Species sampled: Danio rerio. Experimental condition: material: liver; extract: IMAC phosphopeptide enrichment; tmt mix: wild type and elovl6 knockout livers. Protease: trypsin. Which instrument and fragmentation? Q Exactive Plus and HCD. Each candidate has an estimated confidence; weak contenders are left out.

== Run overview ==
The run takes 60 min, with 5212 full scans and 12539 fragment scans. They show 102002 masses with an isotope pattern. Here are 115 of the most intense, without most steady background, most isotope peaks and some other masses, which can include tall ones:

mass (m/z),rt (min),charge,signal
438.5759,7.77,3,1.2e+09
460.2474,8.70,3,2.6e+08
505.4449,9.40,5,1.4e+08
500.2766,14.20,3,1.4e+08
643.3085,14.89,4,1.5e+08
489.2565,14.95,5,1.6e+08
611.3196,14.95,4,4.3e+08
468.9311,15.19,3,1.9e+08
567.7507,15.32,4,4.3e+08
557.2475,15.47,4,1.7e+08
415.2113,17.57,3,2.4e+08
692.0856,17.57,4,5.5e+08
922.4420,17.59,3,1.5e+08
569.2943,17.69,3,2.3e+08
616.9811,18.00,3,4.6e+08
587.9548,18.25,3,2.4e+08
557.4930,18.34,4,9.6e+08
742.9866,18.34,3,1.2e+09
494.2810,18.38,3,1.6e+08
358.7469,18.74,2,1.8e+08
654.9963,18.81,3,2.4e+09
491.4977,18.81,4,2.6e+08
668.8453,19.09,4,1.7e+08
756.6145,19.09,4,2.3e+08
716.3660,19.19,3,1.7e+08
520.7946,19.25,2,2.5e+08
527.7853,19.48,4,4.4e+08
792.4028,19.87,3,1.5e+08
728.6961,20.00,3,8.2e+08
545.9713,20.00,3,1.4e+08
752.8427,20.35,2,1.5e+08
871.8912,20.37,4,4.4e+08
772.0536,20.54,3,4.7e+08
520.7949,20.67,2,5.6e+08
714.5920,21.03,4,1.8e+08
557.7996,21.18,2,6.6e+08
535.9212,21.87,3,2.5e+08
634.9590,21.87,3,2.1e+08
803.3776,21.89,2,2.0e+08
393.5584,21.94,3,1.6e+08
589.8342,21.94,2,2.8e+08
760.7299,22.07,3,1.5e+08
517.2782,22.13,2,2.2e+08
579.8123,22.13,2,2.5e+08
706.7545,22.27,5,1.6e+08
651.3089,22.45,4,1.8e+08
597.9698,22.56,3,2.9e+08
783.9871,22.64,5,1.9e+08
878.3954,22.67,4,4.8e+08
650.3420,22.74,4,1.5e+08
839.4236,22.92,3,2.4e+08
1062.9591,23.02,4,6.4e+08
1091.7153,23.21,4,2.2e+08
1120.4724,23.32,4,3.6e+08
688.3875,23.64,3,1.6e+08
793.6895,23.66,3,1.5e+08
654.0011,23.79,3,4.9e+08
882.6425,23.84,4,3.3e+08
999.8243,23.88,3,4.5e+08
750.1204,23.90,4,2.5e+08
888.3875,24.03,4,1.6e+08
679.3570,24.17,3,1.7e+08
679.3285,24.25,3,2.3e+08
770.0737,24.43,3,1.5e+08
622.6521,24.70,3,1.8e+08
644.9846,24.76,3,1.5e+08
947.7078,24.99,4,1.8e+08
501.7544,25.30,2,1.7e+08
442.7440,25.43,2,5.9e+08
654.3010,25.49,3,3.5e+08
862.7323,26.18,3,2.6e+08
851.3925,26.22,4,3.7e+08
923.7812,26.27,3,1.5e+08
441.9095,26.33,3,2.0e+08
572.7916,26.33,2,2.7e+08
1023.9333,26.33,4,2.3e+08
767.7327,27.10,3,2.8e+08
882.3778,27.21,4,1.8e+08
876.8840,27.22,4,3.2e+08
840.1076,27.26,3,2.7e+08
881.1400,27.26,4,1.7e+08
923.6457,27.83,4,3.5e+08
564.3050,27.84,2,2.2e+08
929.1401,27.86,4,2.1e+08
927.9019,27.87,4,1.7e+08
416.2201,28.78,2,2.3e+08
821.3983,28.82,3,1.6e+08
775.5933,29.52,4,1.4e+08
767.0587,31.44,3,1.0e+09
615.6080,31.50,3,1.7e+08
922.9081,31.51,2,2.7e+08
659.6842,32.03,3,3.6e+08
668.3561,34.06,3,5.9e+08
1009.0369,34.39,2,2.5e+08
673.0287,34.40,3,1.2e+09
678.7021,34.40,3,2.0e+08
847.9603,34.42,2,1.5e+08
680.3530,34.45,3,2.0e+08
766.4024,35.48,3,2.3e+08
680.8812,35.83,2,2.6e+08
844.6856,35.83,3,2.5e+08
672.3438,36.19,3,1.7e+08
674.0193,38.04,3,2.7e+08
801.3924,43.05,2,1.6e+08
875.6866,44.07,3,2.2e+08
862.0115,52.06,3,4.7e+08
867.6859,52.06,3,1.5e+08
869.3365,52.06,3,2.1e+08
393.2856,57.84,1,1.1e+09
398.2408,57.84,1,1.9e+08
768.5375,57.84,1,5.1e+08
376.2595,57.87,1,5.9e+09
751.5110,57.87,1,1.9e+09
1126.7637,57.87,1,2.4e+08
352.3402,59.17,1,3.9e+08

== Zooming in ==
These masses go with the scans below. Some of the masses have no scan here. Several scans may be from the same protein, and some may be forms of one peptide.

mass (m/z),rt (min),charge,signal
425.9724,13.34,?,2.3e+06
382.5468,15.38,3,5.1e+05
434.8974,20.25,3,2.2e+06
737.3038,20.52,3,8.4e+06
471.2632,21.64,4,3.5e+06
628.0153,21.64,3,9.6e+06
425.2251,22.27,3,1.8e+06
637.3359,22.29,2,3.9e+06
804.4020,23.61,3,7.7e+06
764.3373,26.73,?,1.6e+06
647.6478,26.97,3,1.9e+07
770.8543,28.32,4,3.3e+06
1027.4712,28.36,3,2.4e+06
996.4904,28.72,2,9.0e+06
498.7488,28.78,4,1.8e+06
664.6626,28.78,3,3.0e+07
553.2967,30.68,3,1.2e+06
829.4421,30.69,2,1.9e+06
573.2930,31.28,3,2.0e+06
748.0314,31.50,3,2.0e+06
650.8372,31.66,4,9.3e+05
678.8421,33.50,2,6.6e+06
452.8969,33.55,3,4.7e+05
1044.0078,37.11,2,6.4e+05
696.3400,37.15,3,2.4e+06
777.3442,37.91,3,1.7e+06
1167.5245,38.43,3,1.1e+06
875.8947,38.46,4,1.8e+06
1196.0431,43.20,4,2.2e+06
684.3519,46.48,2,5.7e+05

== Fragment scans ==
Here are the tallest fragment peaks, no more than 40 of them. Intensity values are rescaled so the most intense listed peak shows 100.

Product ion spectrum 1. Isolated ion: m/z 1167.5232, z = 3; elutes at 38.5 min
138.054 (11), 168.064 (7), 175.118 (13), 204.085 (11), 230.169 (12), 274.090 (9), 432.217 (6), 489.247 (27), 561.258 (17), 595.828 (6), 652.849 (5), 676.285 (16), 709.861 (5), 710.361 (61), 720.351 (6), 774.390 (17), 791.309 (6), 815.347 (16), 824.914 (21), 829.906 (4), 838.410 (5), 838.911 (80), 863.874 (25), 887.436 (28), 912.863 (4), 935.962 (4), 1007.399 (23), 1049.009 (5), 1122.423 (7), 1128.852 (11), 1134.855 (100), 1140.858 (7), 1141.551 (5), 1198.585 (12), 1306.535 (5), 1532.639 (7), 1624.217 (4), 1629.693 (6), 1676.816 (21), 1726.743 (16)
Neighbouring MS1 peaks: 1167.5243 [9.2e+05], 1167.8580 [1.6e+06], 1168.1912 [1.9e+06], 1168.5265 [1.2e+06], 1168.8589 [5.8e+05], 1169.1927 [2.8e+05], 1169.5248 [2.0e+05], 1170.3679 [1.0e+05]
Peak assignments:
y1: 175.118
y3: 432.217
y4: 561.258
y5: 676.285
y6: 791.309
y15(2+): 912.863
b3: 489.247
b7(2+): 595.828
b8(2+): 652.849
b9(2+): 710.361
b10(2+): 774.390
b11: 1676.816
b11(2+): 838.911
b12(2+): 887.436
b13(2+): 935.962
b15(2+): 1049.009
b18(2+): 1198.585
y8-98: 1007.399
y9-98: 1122.423
y11-98: 1306.535
y13-98: 1532.639
y14-98: 1629.693
y14-98(2+): 815.347
y15-98: 1726.743
y15-98(2+): 863.874
b11-18(2+): 829.906
parent-98(3+): 1134.855
whole tag: 230.169
Candidates, best first:
- (+229.16)-GSDASWK(+229.16)NDQEPPPEALDFS(+79.97)DDEQER - 99%
Source protein: H/ACA ribonucleoprotein complex non-core subunit NAF1 (naf1, F1QXL6)

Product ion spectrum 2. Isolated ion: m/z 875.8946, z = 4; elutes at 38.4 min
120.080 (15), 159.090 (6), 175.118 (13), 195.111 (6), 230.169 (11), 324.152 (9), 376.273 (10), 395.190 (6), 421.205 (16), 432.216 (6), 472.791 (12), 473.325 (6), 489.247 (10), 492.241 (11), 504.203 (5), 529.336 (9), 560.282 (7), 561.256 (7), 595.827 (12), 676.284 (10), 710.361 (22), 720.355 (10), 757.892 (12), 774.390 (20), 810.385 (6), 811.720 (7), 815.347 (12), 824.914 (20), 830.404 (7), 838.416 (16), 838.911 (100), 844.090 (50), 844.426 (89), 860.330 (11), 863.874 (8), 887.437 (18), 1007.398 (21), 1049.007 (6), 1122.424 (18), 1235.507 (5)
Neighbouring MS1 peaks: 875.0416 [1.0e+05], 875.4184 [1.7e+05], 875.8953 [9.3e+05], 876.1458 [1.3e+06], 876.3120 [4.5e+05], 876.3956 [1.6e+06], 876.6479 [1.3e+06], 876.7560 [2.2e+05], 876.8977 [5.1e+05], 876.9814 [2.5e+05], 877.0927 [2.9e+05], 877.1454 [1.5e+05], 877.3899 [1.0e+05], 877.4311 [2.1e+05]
Same neutral mass as scan 1, at another charge and at about the same time. Shared peaks include that scan's b10(2+), b11(2+), b12(2+), b15(2+), y1, y3, y4 and y5.
Peak assignments:
y1: 175.118
y3: 432.216
y4: 561.256
y5: 676.284
b3: 489.247
b4: 560.282
b7(2+): 595.827
b9(2+): 710.361
b10(2+): 774.390
b11(2+): 838.911
b12(2+): 887.437
b15(2+): 1049.007
y7-98: 860.330
y8-98: 1007.398
y8-98(2+): 504.203
y9-98: 1122.424
y10-98: 1235.507
y14-98(2+): 815.347
y15-98(2+): 863.874
b11-17(2+): 830.404
internal PP: 195.111
internal EPP: 324.152
internal PPEA: 395.190
internal EPPP: 421.205
internal PPPEA: 492.241
imm. F: 120.080
imm. W: 159.090
whole tag: 230.169
Candidates, best first:
- (+229.16)-GSDASWK(+229.16)NDQEPPPEALDFS(+79.97)DDEQER - 99%
Source protein: H/ACA ribonucleoprotein complex non-core subunit NAF1 (naf1, F1QXL6)

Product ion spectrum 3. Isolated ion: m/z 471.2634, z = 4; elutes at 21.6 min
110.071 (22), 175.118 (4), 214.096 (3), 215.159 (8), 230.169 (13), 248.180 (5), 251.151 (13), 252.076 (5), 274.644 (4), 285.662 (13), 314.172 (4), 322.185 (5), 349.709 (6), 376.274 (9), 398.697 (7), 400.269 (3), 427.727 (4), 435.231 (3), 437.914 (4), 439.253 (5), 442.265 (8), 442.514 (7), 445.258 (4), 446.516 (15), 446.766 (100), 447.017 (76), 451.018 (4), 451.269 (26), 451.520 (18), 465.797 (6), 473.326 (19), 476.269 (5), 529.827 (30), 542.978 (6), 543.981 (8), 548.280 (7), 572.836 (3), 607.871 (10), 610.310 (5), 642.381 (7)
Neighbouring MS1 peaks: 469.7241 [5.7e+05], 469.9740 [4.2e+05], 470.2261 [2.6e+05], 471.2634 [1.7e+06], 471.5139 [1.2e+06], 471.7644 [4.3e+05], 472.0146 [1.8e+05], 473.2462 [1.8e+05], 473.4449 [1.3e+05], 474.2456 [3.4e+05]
Peak assignments:
y1: 376.274
y2: 473.326
y6(2+): 465.797
y8(2+): 529.827
y10(2+): 607.871
b2(2+): 251.151
y11-98(2+): 642.381
b3-98(2+): 285.662
b4-98(2+): 314.172
parent-98(4+): 446.766
whole tag: 230.169
parent-98(4+) isotope: 447.017
Candidates, best first:
- (+229.16)-RDS(+79.97)GVGASLTRPK(+229.16) - 99%
Source protein: StAR-related lipid transfer protein 13 (stard13b, E7F8B8)

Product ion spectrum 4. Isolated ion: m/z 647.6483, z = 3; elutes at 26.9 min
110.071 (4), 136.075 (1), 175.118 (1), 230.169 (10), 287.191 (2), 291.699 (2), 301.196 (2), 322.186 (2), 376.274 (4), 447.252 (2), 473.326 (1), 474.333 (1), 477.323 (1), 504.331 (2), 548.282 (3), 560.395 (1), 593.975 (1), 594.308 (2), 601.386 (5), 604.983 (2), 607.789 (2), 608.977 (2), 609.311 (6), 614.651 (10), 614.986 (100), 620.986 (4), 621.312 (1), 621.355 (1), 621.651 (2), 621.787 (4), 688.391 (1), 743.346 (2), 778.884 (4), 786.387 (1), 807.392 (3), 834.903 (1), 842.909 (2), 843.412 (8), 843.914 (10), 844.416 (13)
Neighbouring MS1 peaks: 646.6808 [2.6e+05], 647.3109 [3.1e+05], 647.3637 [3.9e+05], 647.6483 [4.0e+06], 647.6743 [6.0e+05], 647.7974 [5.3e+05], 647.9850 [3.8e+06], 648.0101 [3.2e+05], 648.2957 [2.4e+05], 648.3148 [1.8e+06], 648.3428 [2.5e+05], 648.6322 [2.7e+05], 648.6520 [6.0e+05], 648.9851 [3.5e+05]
Peak assignments: no assignments
Candidates, best first: unassigned

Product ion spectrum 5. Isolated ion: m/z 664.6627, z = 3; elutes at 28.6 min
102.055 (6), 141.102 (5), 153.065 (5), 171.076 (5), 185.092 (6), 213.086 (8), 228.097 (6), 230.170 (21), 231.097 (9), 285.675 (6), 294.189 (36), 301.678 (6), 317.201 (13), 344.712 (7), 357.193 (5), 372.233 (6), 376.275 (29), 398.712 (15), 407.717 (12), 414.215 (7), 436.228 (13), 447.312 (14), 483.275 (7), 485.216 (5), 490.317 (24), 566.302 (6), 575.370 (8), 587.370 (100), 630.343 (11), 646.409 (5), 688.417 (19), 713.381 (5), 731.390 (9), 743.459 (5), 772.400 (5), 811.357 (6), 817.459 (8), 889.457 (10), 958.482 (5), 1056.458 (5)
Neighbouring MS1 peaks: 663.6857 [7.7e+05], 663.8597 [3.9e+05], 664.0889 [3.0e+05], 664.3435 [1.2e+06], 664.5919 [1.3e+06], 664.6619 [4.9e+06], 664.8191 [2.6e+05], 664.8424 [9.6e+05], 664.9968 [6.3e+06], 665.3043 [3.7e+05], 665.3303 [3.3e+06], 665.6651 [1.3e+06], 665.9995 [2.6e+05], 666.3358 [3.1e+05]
Peak assignments:
y1: 376.275
y2: 490.317
y3: 587.370
y3(2+): 294.189
y4: 688.417
y4(2+): 344.712
y5: 817.459
b1: 317.201
y3-17(2+): 285.675
b3-98: 483.275
b4-98: 630.343
b5-98: 731.390
b5-18: 811.357
b7-98: 889.457
b8-18: 1056.458
internal TE-18: 213.086
internal TE: 231.097
imm. E: 102.055
whole tag: 230.170
Candidates, best first:
- (+229.16)-SPS(+79.97)FTTGSTETPNK(+229.16) - 95%
Source protein: Trafficking protein particle complex subunit 12 (trappc12, F1RE04)

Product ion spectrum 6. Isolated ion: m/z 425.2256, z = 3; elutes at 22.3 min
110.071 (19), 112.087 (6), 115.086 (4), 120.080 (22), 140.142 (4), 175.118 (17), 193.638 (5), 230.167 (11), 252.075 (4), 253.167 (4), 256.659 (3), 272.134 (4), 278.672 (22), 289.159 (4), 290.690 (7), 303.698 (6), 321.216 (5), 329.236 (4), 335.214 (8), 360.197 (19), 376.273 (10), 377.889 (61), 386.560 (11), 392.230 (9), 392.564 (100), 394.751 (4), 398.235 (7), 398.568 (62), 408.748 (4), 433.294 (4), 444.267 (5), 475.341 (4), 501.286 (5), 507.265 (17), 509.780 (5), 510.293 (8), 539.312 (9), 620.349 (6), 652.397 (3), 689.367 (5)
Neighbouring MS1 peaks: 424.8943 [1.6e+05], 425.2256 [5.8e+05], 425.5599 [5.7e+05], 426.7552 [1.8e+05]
Peak assignments:
y1: 175.118
y2: 289.159
y3: 360.197
y4: 507.265
y5: 620.349
b1(2+): 193.638
y2-17: 272.134
y6-98: 689.367
b3-98(2+): 278.672
b4-98(2+): 335.214
b5-98(2+): 408.748
b6-98(2+): 444.267
b7-98(2+): 501.286
parent-98(3+): 392.564
imm. R-17: 112.087
imm. F: 120.080
Candidates, best first:
- (+229.16)-RTS(+79.97)LFANR - 90%
- (+229.16)-RT(+79.97)SLFANR - 10%
The site of the modification is ambiguous.
Source protein: Arf-GAP with GTPase, ANK repeat and PH domain-containing protein 2 isoform X1 (agap2, A0A8M3ANW4)

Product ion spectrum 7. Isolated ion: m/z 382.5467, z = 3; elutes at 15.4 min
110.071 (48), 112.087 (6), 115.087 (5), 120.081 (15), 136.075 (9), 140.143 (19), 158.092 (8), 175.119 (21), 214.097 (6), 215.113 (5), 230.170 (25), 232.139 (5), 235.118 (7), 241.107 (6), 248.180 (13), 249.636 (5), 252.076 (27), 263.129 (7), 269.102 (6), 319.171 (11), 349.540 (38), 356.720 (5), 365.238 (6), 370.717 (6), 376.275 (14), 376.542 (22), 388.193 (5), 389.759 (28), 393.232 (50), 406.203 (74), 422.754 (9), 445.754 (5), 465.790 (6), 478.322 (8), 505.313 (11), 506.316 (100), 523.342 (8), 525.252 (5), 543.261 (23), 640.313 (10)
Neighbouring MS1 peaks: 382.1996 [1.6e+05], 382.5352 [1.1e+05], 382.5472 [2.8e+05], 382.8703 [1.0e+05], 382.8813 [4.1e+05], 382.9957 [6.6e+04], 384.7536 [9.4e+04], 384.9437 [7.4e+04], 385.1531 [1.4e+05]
Peak assignments:
y1: 175.119
y2: 232.139
y3: 319.171
y4: 406.203
y5: 543.261
y6: 640.313
b1: 393.232
b2: 506.316
b4(2+): 370.717
y1-17: 158.092
y2-17: 215.113
y4-18: 388.193
y5-18: 525.252
y5-18(2+): 263.129
a1: 365.238
a2: 478.322
parent-18(3+): 376.542
internal PH: 235.118
imm. H: 110.071
imm. R-17: 112.087
imm. Y: 136.075
whole tag: 230.170
Candidates, best first:
- (+229.16)-YLPHSSGR - 99%
Source protein: Small ribosomal subunit protein uS7 (rps5, Q8JHH3)

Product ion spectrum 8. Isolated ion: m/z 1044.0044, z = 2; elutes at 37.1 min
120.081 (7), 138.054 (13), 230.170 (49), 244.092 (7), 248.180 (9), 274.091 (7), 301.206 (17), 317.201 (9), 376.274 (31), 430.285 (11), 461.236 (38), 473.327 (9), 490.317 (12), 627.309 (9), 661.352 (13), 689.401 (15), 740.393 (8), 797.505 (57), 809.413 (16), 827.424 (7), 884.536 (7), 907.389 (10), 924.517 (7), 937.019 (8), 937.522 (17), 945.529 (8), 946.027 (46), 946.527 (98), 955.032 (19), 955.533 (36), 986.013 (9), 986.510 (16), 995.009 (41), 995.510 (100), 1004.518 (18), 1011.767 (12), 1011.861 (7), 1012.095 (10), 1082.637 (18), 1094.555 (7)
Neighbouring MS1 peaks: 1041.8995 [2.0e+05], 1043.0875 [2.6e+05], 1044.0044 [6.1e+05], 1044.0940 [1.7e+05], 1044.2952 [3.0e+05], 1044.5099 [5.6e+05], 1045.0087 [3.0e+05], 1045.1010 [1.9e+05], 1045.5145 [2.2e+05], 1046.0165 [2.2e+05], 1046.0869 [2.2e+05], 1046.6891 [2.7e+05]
Peak assignments:
y1: 376.274
y2: 490.317
y5: 797.505
y6: 884.536
y8: 1082.637
b1: 301.206
b2: 461.236
b4-98: 627.309
b5-98: 740.393
b6-98: 907.389
parent-98(2+): 995.009
whole tag: 230.170
Candidates, best first:
- (+229.16)-AC(+57.02)PS(+79.97)LS(+79.97)PTSPPINK(+229.16) - 98%
Source protein: E3 SUMO-protein ligase PIAS1 isoform X1 (pias1b, A0AC58HWN9)

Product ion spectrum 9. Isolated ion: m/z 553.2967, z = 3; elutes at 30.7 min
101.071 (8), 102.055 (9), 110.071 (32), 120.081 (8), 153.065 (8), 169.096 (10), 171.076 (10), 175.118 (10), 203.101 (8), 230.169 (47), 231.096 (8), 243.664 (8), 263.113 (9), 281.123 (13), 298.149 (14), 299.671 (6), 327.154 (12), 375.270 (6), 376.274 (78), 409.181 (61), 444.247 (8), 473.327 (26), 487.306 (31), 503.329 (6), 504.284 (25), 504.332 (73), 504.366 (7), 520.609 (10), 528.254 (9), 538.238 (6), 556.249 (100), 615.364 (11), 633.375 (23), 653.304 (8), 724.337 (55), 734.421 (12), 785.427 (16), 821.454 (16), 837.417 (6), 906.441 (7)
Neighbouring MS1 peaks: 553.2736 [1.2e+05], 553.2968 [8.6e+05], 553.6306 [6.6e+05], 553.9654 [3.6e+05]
Peak assignments:
y1: 376.274
y2: 504.332
y3: 633.375
y4: 734.421
y5: 821.454
b2: 281.123
b3: 409.181
b4: 556.249
b5: 653.304
b5(2+): 327.154
b6: 724.337
b7: 837.417
y2-17: 487.306
y3-18: 615.364
b2-18: 263.113
b4-18: 538.238
b8-18: 906.441
a4: 528.254
internal PA: 169.096
internal TE-28: 203.101
internal TE: 231.096
imm. Q: 101.071
imm. E: 102.055
imm. H: 110.071
imm. F: 120.081
whole tag: 230.169
Candidates, best first:
- (+42.01)-THQFPALSTEQK(+229.16) - 99%
Source protein: Fructose-bisphosphate aldolase B (aldob, Q8JH71)

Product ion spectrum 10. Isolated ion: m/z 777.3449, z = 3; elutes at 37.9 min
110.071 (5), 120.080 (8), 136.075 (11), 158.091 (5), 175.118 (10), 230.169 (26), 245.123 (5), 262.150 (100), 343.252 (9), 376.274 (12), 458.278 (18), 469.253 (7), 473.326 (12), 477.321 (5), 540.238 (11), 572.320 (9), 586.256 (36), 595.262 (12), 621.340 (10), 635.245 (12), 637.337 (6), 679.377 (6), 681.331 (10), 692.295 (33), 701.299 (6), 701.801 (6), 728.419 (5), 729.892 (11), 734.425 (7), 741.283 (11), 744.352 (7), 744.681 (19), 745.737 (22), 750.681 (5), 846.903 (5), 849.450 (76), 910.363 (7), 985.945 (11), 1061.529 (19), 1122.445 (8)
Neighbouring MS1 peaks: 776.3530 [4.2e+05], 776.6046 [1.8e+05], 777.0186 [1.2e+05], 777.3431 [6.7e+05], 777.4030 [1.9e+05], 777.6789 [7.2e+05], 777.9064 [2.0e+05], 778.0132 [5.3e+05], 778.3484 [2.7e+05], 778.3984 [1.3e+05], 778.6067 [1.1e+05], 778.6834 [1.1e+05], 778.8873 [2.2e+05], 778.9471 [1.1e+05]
Peak assignments:
y1: 175.118
y2: 262.150
y4: 540.238
y9(2+): 635.245
y11(2+): 741.283
b1: 343.252
b2: 458.278
b3: 621.340
b4: 734.425
b5: 849.450
b7: 1061.529
y1-17: 158.091
y2-17: 245.123
y9-98(2+): 586.256
y11-98(2+): 692.295
b12-98(2+): 846.903
b14-98(2+): 985.945
parent-98(3+): 744.681
imm. Y: 136.075
whole tag: 230.169
Candidates, best first:
- (+229.16)-IDYLDPDYRS(+79.97)QDYDSR - 99%
Source protein: Tight junction protein ZO-2b isoform X1 (tjp2b, A0AB32U188)

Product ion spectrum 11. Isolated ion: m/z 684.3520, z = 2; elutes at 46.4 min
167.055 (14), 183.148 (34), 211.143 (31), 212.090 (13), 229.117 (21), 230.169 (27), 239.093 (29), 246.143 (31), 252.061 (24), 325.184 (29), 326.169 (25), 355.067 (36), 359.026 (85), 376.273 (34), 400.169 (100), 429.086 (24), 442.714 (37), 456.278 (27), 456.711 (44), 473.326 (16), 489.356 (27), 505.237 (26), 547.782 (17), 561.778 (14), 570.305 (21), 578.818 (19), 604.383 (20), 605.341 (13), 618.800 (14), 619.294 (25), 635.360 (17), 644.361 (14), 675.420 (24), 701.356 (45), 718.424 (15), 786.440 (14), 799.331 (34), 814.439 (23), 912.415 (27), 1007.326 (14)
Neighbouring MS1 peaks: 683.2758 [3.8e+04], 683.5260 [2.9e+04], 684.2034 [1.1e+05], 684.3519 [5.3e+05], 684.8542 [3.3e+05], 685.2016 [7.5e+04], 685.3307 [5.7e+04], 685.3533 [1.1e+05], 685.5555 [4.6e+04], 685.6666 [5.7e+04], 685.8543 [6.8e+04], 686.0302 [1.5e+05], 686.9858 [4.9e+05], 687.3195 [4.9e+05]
Peak assignments: no assignments
Candidates, best first: unidentified

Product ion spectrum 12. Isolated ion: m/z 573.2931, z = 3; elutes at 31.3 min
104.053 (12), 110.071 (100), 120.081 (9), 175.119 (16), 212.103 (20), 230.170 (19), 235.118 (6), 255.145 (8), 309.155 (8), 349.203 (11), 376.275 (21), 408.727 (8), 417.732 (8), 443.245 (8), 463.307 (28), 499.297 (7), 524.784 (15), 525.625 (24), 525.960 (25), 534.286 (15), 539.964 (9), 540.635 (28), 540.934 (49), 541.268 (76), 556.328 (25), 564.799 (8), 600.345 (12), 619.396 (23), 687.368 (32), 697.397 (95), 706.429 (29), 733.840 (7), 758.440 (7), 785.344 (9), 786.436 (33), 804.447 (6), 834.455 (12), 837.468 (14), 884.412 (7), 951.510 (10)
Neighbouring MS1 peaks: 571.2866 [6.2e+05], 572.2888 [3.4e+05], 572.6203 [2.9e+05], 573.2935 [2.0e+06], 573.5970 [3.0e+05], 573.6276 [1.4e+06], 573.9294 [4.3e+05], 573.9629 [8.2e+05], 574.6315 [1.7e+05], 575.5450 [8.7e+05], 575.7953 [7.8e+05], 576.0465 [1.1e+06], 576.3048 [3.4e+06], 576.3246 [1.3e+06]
Peak assignments:
y1: 175.119
y4: 499.297
y5: 600.345
y6: 697.397
y6(2+): 349.203
y7: 834.455
y7(2+): 417.732
b5: 785.344
b6: 884.412
y2-17: 255.145
y7-18(2+): 408.727
b3-98: 443.245
b4-98: 556.328
b5-98: 687.368
b6-98: 786.436
parent-98(3+): 540.635
internal HP: 235.118
imm. M: 104.053
imm. H: 110.071
whole tag: 230.170
Candidates, best first:
- (+229.16)-SGS(+79.97)IMVHPTNLPR - 50%
- (+229.16)-S(+79.97)GSIMVHPTNLPR - 45%
The site of the modification is ambiguous.
Source protein: Glucagon receptor isoform X1 (gcgra, A0AC58J3M4)

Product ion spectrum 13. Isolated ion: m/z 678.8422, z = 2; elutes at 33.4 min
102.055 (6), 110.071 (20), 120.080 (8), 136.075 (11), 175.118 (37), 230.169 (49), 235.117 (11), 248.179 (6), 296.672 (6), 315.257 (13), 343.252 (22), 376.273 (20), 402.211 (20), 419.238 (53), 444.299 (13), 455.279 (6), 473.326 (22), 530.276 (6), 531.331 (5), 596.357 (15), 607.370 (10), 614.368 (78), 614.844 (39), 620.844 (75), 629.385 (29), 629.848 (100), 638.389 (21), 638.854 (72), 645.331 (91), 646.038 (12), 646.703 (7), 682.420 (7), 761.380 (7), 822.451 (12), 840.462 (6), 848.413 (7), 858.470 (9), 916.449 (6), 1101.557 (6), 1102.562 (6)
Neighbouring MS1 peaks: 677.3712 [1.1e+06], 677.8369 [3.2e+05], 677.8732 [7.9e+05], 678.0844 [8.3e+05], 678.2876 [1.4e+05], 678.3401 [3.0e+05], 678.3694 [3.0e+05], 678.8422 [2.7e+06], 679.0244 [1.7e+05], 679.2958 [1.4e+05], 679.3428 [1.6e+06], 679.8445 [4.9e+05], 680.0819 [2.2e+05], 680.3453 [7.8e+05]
Peak assignments:
y1: 175.118
y3: 419.238
y5: 645.331
b1: 343.252
b2: 444.299
b3: 531.331
y3-17: 402.211
y8-98: 916.449
b4-98: 614.368
b6-98: 840.462
a1: 315.257
parent-98(2+): 629.848
imm. E: 102.055
imm. F: 120.080
whole tag: 230.169
Candidates, best first:
- (+229.16)-ITST(+79.97)PEPFR - 98%
Source protein: Uncharacterized protein pbxip1a isoform X1 (pbxip1a, A0A8M2B630)

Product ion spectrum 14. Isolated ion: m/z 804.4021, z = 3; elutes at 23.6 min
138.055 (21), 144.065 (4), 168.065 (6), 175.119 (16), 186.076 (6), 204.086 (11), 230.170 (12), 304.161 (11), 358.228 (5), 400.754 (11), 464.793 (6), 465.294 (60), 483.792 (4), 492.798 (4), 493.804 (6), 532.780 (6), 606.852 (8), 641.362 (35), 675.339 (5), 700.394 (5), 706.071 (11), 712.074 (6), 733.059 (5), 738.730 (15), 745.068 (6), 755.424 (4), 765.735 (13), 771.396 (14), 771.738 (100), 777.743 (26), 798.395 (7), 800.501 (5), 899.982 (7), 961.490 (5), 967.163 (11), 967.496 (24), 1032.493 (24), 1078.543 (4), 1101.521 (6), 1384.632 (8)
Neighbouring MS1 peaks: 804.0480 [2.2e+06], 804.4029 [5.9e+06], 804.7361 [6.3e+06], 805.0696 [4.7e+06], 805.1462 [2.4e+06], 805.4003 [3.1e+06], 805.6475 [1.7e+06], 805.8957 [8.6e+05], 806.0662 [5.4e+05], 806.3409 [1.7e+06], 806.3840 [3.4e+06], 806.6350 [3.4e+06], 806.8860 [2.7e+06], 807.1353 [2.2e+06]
Peak assignments:
y1: 175.119
y2: 304.161
y9: 1032.493
b1: 358.228
b4(2+): 465.294
b5(2+): 493.804
b7(2+): 606.852
y10-98: 1101.521
y13-98: 1384.632
b8-98(2+): 641.362
parent-98(3+): 771.738
parent-18(3+): 798.395
whole tag: 230.170
Candidates, best first:
- (+229.16)-QVK(+229.16)DGPES(+79.97)PSSNITEER - 90%
Source protein: RING-type E3 ubiquitin transferase (rlim, E7FH41)

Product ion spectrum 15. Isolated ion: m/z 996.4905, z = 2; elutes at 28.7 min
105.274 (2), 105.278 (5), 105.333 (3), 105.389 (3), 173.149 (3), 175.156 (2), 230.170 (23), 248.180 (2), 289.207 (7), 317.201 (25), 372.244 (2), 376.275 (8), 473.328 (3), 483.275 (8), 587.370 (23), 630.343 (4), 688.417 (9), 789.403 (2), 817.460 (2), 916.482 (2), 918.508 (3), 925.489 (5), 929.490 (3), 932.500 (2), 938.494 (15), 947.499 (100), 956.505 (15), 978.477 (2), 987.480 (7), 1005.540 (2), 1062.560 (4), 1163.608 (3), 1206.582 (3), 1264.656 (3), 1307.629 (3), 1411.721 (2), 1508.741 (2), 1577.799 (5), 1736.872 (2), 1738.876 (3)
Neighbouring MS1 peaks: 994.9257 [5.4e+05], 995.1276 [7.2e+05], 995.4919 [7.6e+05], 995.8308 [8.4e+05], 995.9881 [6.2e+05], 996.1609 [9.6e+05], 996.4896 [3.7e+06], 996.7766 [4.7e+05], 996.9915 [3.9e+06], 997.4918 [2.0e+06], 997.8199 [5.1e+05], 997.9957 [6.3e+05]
Same neutral mass as scan 5, in a different charge state and at about the same time. Shared peaks include scan 5's b1, y1, y3, y4 and y5.
Peak assignments:
y1: 376.275
y3: 587.370
y4: 688.417
y5: 817.460
y6: 918.508
y7: 1005.540
y8: 1062.560
y9: 1163.608
y10: 1264.656
y11: 1411.721
b1: 317.201
y13-98: 1577.799
y13-98(2+): 789.403
b3-98: 483.275
b4-98: 630.343
b10-98: 1206.582
b11-98: 1307.629
a1: 289.207
parent-98(2+): 947.499
parent-18(2+): 987.480
whole tag: 230.170
Candidates, best first:
- (+229.16)-SPS(+79.97)FTTGSTETPNK(+229.16) - 99%
Source protein: Trafficking protein particle complex subunit 12 (trappc12, F1RE04)

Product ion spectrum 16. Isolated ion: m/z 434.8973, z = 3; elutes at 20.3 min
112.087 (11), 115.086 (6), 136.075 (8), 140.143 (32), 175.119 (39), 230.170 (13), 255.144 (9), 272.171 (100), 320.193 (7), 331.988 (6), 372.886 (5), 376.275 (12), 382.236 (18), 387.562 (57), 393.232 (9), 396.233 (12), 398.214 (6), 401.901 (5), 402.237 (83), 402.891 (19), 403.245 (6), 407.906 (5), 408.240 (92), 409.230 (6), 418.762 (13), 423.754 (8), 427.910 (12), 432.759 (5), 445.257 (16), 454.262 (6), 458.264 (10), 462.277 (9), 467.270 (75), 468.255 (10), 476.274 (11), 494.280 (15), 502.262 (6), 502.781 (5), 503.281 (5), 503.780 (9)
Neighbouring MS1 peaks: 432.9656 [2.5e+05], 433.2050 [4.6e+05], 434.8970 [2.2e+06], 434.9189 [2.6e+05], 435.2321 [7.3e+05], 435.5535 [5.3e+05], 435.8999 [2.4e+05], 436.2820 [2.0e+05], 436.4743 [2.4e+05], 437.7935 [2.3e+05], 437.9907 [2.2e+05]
Peak assignments:
y1: 175.119
y2: 272.171
b1: 393.232
b2: 494.280
b4(2+): 382.236
b5(2+): 432.759
y2-17: 255.144
b2-18: 476.274
b5-18(2+): 423.754
b6-98(2+): 467.270
parent-98(3+): 402.237
imm. R-17: 112.087
imm. Y: 136.075
whole tag: 230.170
Candidates, best first:
- (+229.16)-YTLRTS(+79.97)PR - 98%
Source protein: ZZ-type zinc finger-containing protein 3 (zzz3, A5PMR0)

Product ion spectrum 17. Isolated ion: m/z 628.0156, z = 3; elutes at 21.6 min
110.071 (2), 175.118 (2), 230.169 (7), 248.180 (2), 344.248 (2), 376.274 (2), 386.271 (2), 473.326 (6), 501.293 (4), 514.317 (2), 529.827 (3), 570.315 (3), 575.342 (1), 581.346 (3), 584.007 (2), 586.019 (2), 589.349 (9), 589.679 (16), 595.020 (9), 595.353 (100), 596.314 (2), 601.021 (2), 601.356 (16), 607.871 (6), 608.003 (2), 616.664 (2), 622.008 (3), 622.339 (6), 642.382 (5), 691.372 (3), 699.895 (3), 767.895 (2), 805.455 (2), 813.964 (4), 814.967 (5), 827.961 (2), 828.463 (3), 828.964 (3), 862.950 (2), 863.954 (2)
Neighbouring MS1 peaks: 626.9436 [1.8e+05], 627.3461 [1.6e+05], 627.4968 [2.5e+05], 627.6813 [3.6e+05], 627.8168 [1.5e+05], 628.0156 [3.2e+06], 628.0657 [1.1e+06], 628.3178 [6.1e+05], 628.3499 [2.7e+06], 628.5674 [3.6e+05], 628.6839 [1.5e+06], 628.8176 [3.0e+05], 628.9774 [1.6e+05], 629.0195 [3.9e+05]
Same neutral mass as scan 3, in a different charge state and at about the same time. Recurring here: that scan's y1, y2, y8(2+) and y10(2+).
Peak assignments:
y1: 376.274
y2: 473.326
y8(2+): 529.827
y10(2+): 607.871
y11(2+): 691.372
b1: 386.271
b2: 501.293
y11-98(2+): 642.382
y12-98(2+): 699.895
b3-98: 570.315
parent-98(3+): 595.353
parent-18(3+): 622.008
parent-17(3+): 622.339
whole tag: 230.169
Candidates, best first:
- (+229.16)-RDS(+79.97)GVGASLTRPK(+229.16) - 95%
Source protein: StAR-related lipid transfer protein 13 (stard13b, E7F8B8)

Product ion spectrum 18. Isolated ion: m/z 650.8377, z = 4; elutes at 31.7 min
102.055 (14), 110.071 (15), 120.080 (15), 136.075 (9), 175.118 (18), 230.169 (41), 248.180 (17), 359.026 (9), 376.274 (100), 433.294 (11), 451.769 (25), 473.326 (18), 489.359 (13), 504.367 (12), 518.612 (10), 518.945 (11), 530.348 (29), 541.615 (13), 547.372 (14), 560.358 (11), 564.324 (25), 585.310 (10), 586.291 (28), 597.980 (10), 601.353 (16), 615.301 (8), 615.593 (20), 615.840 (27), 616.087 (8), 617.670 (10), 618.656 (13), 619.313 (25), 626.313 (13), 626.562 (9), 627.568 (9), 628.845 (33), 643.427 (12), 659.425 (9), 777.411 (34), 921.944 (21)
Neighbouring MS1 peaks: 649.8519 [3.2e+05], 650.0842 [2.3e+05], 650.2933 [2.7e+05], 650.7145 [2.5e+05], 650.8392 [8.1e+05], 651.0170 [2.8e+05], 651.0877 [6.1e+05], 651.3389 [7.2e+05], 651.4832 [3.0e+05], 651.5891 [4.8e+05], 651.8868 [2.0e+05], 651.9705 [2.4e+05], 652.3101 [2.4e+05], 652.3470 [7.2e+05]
Peak assignments: no assignments
Candidates, best first: no confident match

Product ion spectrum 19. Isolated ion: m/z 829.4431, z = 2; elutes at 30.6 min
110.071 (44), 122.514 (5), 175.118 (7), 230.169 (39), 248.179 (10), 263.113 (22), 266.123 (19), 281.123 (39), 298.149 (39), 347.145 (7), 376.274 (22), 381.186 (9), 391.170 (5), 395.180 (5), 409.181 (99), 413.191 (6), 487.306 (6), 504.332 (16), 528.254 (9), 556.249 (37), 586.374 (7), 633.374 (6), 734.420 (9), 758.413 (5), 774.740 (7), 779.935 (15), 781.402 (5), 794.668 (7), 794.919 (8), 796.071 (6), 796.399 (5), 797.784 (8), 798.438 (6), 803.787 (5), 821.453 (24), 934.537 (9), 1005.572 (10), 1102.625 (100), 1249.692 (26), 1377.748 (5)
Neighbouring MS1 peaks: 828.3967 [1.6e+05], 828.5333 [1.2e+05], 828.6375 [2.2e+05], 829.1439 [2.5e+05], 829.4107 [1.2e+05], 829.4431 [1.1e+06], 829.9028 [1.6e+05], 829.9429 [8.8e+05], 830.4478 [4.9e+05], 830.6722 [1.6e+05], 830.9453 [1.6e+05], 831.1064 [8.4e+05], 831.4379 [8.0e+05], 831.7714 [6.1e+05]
Same neutral mass as scan 9, in a different charge state and at about the same time. Recurring here: that scan's b2, b3, b4, y1, y2, y3, y4 and y5.
Peak assignments:
y1: 376.274
y2: 504.332
y3: 633.374
y4: 734.420
y5: 821.453
y6: 934.537
y7: 1005.572
y8: 1102.625
y9: 1249.692
y10: 1377.748
b2: 281.123
b3: 409.181
b4: 556.249
y2-17: 487.306
b2-18: 263.113
b3-18: 391.170
a3: 381.186
a4: 528.254
internal HQ: 266.123
internal HQF: 413.191
imm. H: 110.071
whole tag: 230.169
Candidates, best first:
- (+42.01)-THQFPALSTEQK(+229.16) - 99%
Source protein: Fructose-bisphosphate aldolase B (aldob, Q8JH71)

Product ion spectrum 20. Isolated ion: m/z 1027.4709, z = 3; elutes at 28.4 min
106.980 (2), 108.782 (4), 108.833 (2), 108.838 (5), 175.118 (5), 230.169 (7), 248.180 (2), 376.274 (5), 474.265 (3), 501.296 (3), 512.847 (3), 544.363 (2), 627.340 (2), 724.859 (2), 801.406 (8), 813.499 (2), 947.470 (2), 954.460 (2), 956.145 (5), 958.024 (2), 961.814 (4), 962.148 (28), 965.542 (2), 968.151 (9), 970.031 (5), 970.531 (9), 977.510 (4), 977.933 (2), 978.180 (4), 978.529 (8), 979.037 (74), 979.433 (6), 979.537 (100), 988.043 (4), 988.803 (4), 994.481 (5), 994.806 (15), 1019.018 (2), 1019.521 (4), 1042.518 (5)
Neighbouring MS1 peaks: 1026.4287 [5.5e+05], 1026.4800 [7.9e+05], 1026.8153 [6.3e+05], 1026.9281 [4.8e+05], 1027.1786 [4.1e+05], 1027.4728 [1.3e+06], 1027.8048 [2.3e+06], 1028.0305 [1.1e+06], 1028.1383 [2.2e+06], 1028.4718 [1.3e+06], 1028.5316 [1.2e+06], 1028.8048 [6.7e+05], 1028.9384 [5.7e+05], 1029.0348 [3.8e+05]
Peak assignments:
y1: 175.118
y4: 474.265
y7: 801.406
b4: 977.510
parent-98(3+): 994.806
whole tag: 230.169
Candidates, best first:
- (+229.16)-DC(+57.02)K(+229.16)DFNPTPGS(+79.97)RQAS(+79.97)PTEAVER - 30%
- (+229.16)-DC(+57.02)K(+229.16)DFNPT(+79.97)PGSRQAS(+79.97)PTEAVER - 25%
The site of the modification is ambiguous.
Source protein: Pumilio homolog 2 (pum2, A0A8M1NFM3), if the peptide is right

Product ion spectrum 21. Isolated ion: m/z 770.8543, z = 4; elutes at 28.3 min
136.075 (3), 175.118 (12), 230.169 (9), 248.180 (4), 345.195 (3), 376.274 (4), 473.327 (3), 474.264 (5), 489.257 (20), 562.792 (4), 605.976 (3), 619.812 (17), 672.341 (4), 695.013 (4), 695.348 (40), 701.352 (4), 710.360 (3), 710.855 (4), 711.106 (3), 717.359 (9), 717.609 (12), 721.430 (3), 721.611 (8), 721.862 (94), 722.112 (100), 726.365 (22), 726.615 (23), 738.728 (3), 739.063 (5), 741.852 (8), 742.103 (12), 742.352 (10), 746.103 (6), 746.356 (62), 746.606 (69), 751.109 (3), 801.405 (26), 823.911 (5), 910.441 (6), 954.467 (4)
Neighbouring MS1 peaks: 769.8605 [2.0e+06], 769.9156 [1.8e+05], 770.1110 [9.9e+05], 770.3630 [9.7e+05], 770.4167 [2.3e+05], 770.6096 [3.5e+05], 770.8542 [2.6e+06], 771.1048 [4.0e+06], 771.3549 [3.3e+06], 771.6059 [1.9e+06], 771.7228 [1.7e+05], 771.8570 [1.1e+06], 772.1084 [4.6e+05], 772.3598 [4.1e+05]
Peak assignments:
y1: 175.118
y4: 474.264
y7: 801.405
b1: 345.195
b4(2+): 489.257
b5(2+): 562.792
b6(2+): 619.812
parent-98(4+): 746.356
whole tag: 230.169
parent-98(4+) isotope: 746.606
Candidates, best first:
- (+229.16)-DC(+57.02)K(+229.16)DFNPT(+79.97)PGSRQAS(+79.97)PTEAVER - 50%
- (+229.16)-DC(+57.02)K(+229.16)DFNPTPGS(+79.97)RQAS(+79.97)PTEAVER - 35%
The site of the modification is ambiguous.
Source protein: Pumilio homolog 2 (pum2, A0A8M1NFM3)

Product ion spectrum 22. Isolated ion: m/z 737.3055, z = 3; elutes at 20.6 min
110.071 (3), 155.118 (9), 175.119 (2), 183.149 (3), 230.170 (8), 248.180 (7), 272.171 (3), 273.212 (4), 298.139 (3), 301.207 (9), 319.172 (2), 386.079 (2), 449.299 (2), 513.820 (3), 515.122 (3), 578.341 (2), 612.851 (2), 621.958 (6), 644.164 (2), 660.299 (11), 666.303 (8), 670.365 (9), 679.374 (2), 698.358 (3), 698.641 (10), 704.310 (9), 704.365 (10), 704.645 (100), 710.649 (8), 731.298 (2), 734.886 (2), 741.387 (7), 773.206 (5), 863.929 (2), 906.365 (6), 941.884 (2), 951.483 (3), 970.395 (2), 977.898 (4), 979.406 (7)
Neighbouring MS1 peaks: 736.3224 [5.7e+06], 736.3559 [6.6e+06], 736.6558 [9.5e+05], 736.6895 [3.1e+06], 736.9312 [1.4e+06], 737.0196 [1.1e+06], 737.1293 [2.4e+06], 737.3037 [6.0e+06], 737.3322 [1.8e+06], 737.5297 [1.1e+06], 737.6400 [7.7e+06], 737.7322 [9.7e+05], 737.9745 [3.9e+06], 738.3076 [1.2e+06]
Peak assignments: no assignments
Candidates, best first: unidentified

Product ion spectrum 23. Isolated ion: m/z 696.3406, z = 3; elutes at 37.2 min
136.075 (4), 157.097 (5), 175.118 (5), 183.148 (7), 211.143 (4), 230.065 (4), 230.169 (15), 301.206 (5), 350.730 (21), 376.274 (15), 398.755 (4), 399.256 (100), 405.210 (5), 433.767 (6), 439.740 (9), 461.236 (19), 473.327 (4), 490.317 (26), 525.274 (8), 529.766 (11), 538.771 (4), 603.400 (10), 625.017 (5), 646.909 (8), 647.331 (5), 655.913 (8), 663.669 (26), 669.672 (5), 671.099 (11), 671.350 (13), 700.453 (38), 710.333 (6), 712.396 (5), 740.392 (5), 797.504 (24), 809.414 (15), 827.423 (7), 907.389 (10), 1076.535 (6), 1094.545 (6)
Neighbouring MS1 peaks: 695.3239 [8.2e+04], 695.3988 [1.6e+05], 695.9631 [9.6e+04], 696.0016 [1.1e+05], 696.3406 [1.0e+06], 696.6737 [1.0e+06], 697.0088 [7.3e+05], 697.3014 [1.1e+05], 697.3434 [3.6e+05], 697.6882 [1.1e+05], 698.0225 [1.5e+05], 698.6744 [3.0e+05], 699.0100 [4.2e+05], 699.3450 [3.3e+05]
Same neutral mass as scan 8, in a different charge state and at about the same time. A modification may sit on another residue here, which would move the fragments between the two sites. Recurring here: that scan's b1, b2, y1, y2 and y5.
Peak assignments:
y1: 376.274
y2: 490.317
y3: 603.400
y4: 700.453
y4(2+): 350.730
y5: 797.504
y5(2+): 399.256
b1: 301.206
b2: 461.236
y6-98(2+): 433.767
b5-98: 740.392
b6-98: 827.423
b6-18: 907.389
internal PI-28: 183.148
internal PI: 211.143
whole tag: 230.169
Candidates, best first:
- (+229.16)-AC(+57.02)PS(+79.97)LSPTS(+79.97)PPINK(+229.16) - 60%
- (+229.16)-AC(+57.02)PSLS(+79.97)PTS(+79.97)PPINK(+229.16) - 25%
- (+229.16)-AC(+57.02)PS(+79.97)LS(+79.97)PTSPPINK(+229.16) - 5%
The site of the modification is ambiguous.
Source protein: E3 SUMO-protein ligase PIAS1 isoform X1 (pias1b, A0AC58HWN9)

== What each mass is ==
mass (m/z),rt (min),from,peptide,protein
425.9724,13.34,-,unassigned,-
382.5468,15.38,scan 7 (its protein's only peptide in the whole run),(+229.16)-YLPHSSGR,rps5 (rests on one peptide)
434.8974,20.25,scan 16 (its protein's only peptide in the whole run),(+229.16)-YTLRTS(+79.97)PR,zzz3 (rests on one peptide)
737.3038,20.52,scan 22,unassigned,-
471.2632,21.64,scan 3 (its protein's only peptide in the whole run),(+229.16)-RDS(+79.97)GVGASLTRPK(+229.16),stard13b (rests on one peptide)
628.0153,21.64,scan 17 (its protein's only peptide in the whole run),(+229.16)-RDS(+79.97)GVGASLTRPK(+229.16),stard13b (rests on one peptide)
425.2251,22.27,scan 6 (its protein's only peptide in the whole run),(+229.16)-RTS(+79.97)LFANR (site uncertain),agap2 (rests on one peptide)
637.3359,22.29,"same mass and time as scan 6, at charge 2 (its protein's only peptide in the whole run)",(+229.16)-RTS(+79.97)LFANR (site uncertain),agap2 (rests on one peptide)
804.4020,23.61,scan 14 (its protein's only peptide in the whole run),(+229.16)-QVK(+229.16)DGPES(+79.97)PSSNITEER,rlim (rests on one peptide)
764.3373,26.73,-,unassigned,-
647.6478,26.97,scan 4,unassigned,-
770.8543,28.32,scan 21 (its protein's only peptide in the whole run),(+229.16)-DC(+57.02)K(+229.16)DFNPT(+79.97)PGSRQAS(+79.97)PTEAVER (site uncertain),pum2 (rests on one peptide)
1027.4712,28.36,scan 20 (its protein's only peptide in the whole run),(+229.16)-DC(+57.02)K(+229.16)DFNPTPGS(+79.97)RQAS(+79.97)PTEAVER (only a guess),"pum2, if the peptide is right (rests on one peptide)"
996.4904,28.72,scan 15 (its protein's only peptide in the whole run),(+229.16)-SPS(+79.97)FTTGSTETPNK(+229.16),trappc12 (rests on one peptide)
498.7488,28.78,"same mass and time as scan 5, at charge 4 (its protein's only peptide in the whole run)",(+229.16)-SPS(+79.97)FTTGSTETPNK(+229.16),trappc12 (rests on one peptide)
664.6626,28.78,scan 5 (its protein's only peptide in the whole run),(+229.16)-SPS(+79.97)FTTGSTETPNK(+229.16),trappc12 (rests on one peptide)
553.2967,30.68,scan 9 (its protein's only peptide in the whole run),(+42.01)-THQFPALSTEQK(+229.16),aldob (rests on one peptide)
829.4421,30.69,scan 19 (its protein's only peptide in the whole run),(+42.01)-THQFPALSTEQK(+229.16),aldob (rests on one peptide)
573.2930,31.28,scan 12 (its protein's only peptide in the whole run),(+229.16)-SGS(+79.97)IMVHPTNLPR (site uncertain),gcgra (rests on one peptide)
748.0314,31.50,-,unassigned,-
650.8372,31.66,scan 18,unassigned,-
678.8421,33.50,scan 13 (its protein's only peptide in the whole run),(+229.16)-ITST(+79.97)PEPFR,pbxip1a (rests on one peptide)
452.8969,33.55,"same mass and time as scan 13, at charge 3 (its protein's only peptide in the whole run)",(+229.16)-ITST(+79.97)PEPFR,pbxip1a (rests on one peptide)
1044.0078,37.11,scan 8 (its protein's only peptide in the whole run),(+229.16)-AC(+57.02)PS(+79.97)LS(+79.97)PTSPPINK(+229.16),pias1b (rests on one peptide)
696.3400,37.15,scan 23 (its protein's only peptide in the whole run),(+229.16)-AC(+57.02)PS(+79.97)LSPTS(+79.97)PPINK(+229.16) (site uncertain),pias1b (rests on one peptide)
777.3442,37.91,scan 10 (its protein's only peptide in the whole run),(+229.16)-IDYLDPDYRS(+79.97)QDYDSR,tjp2b (rests on one peptide)
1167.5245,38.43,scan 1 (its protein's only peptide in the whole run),(+229.16)-GSDASWK(+229.16)NDQEPPPEALDFS(+79.97)DDEQER,naf1 (rests on one peptide)
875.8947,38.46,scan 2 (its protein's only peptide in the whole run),(+229.16)-GSDASWK(+229.16)NDQEPPPEALDFS(+79.97)DDEQER,naf1 (rests on one peptide)
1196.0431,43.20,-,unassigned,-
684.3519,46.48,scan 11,unassigned,-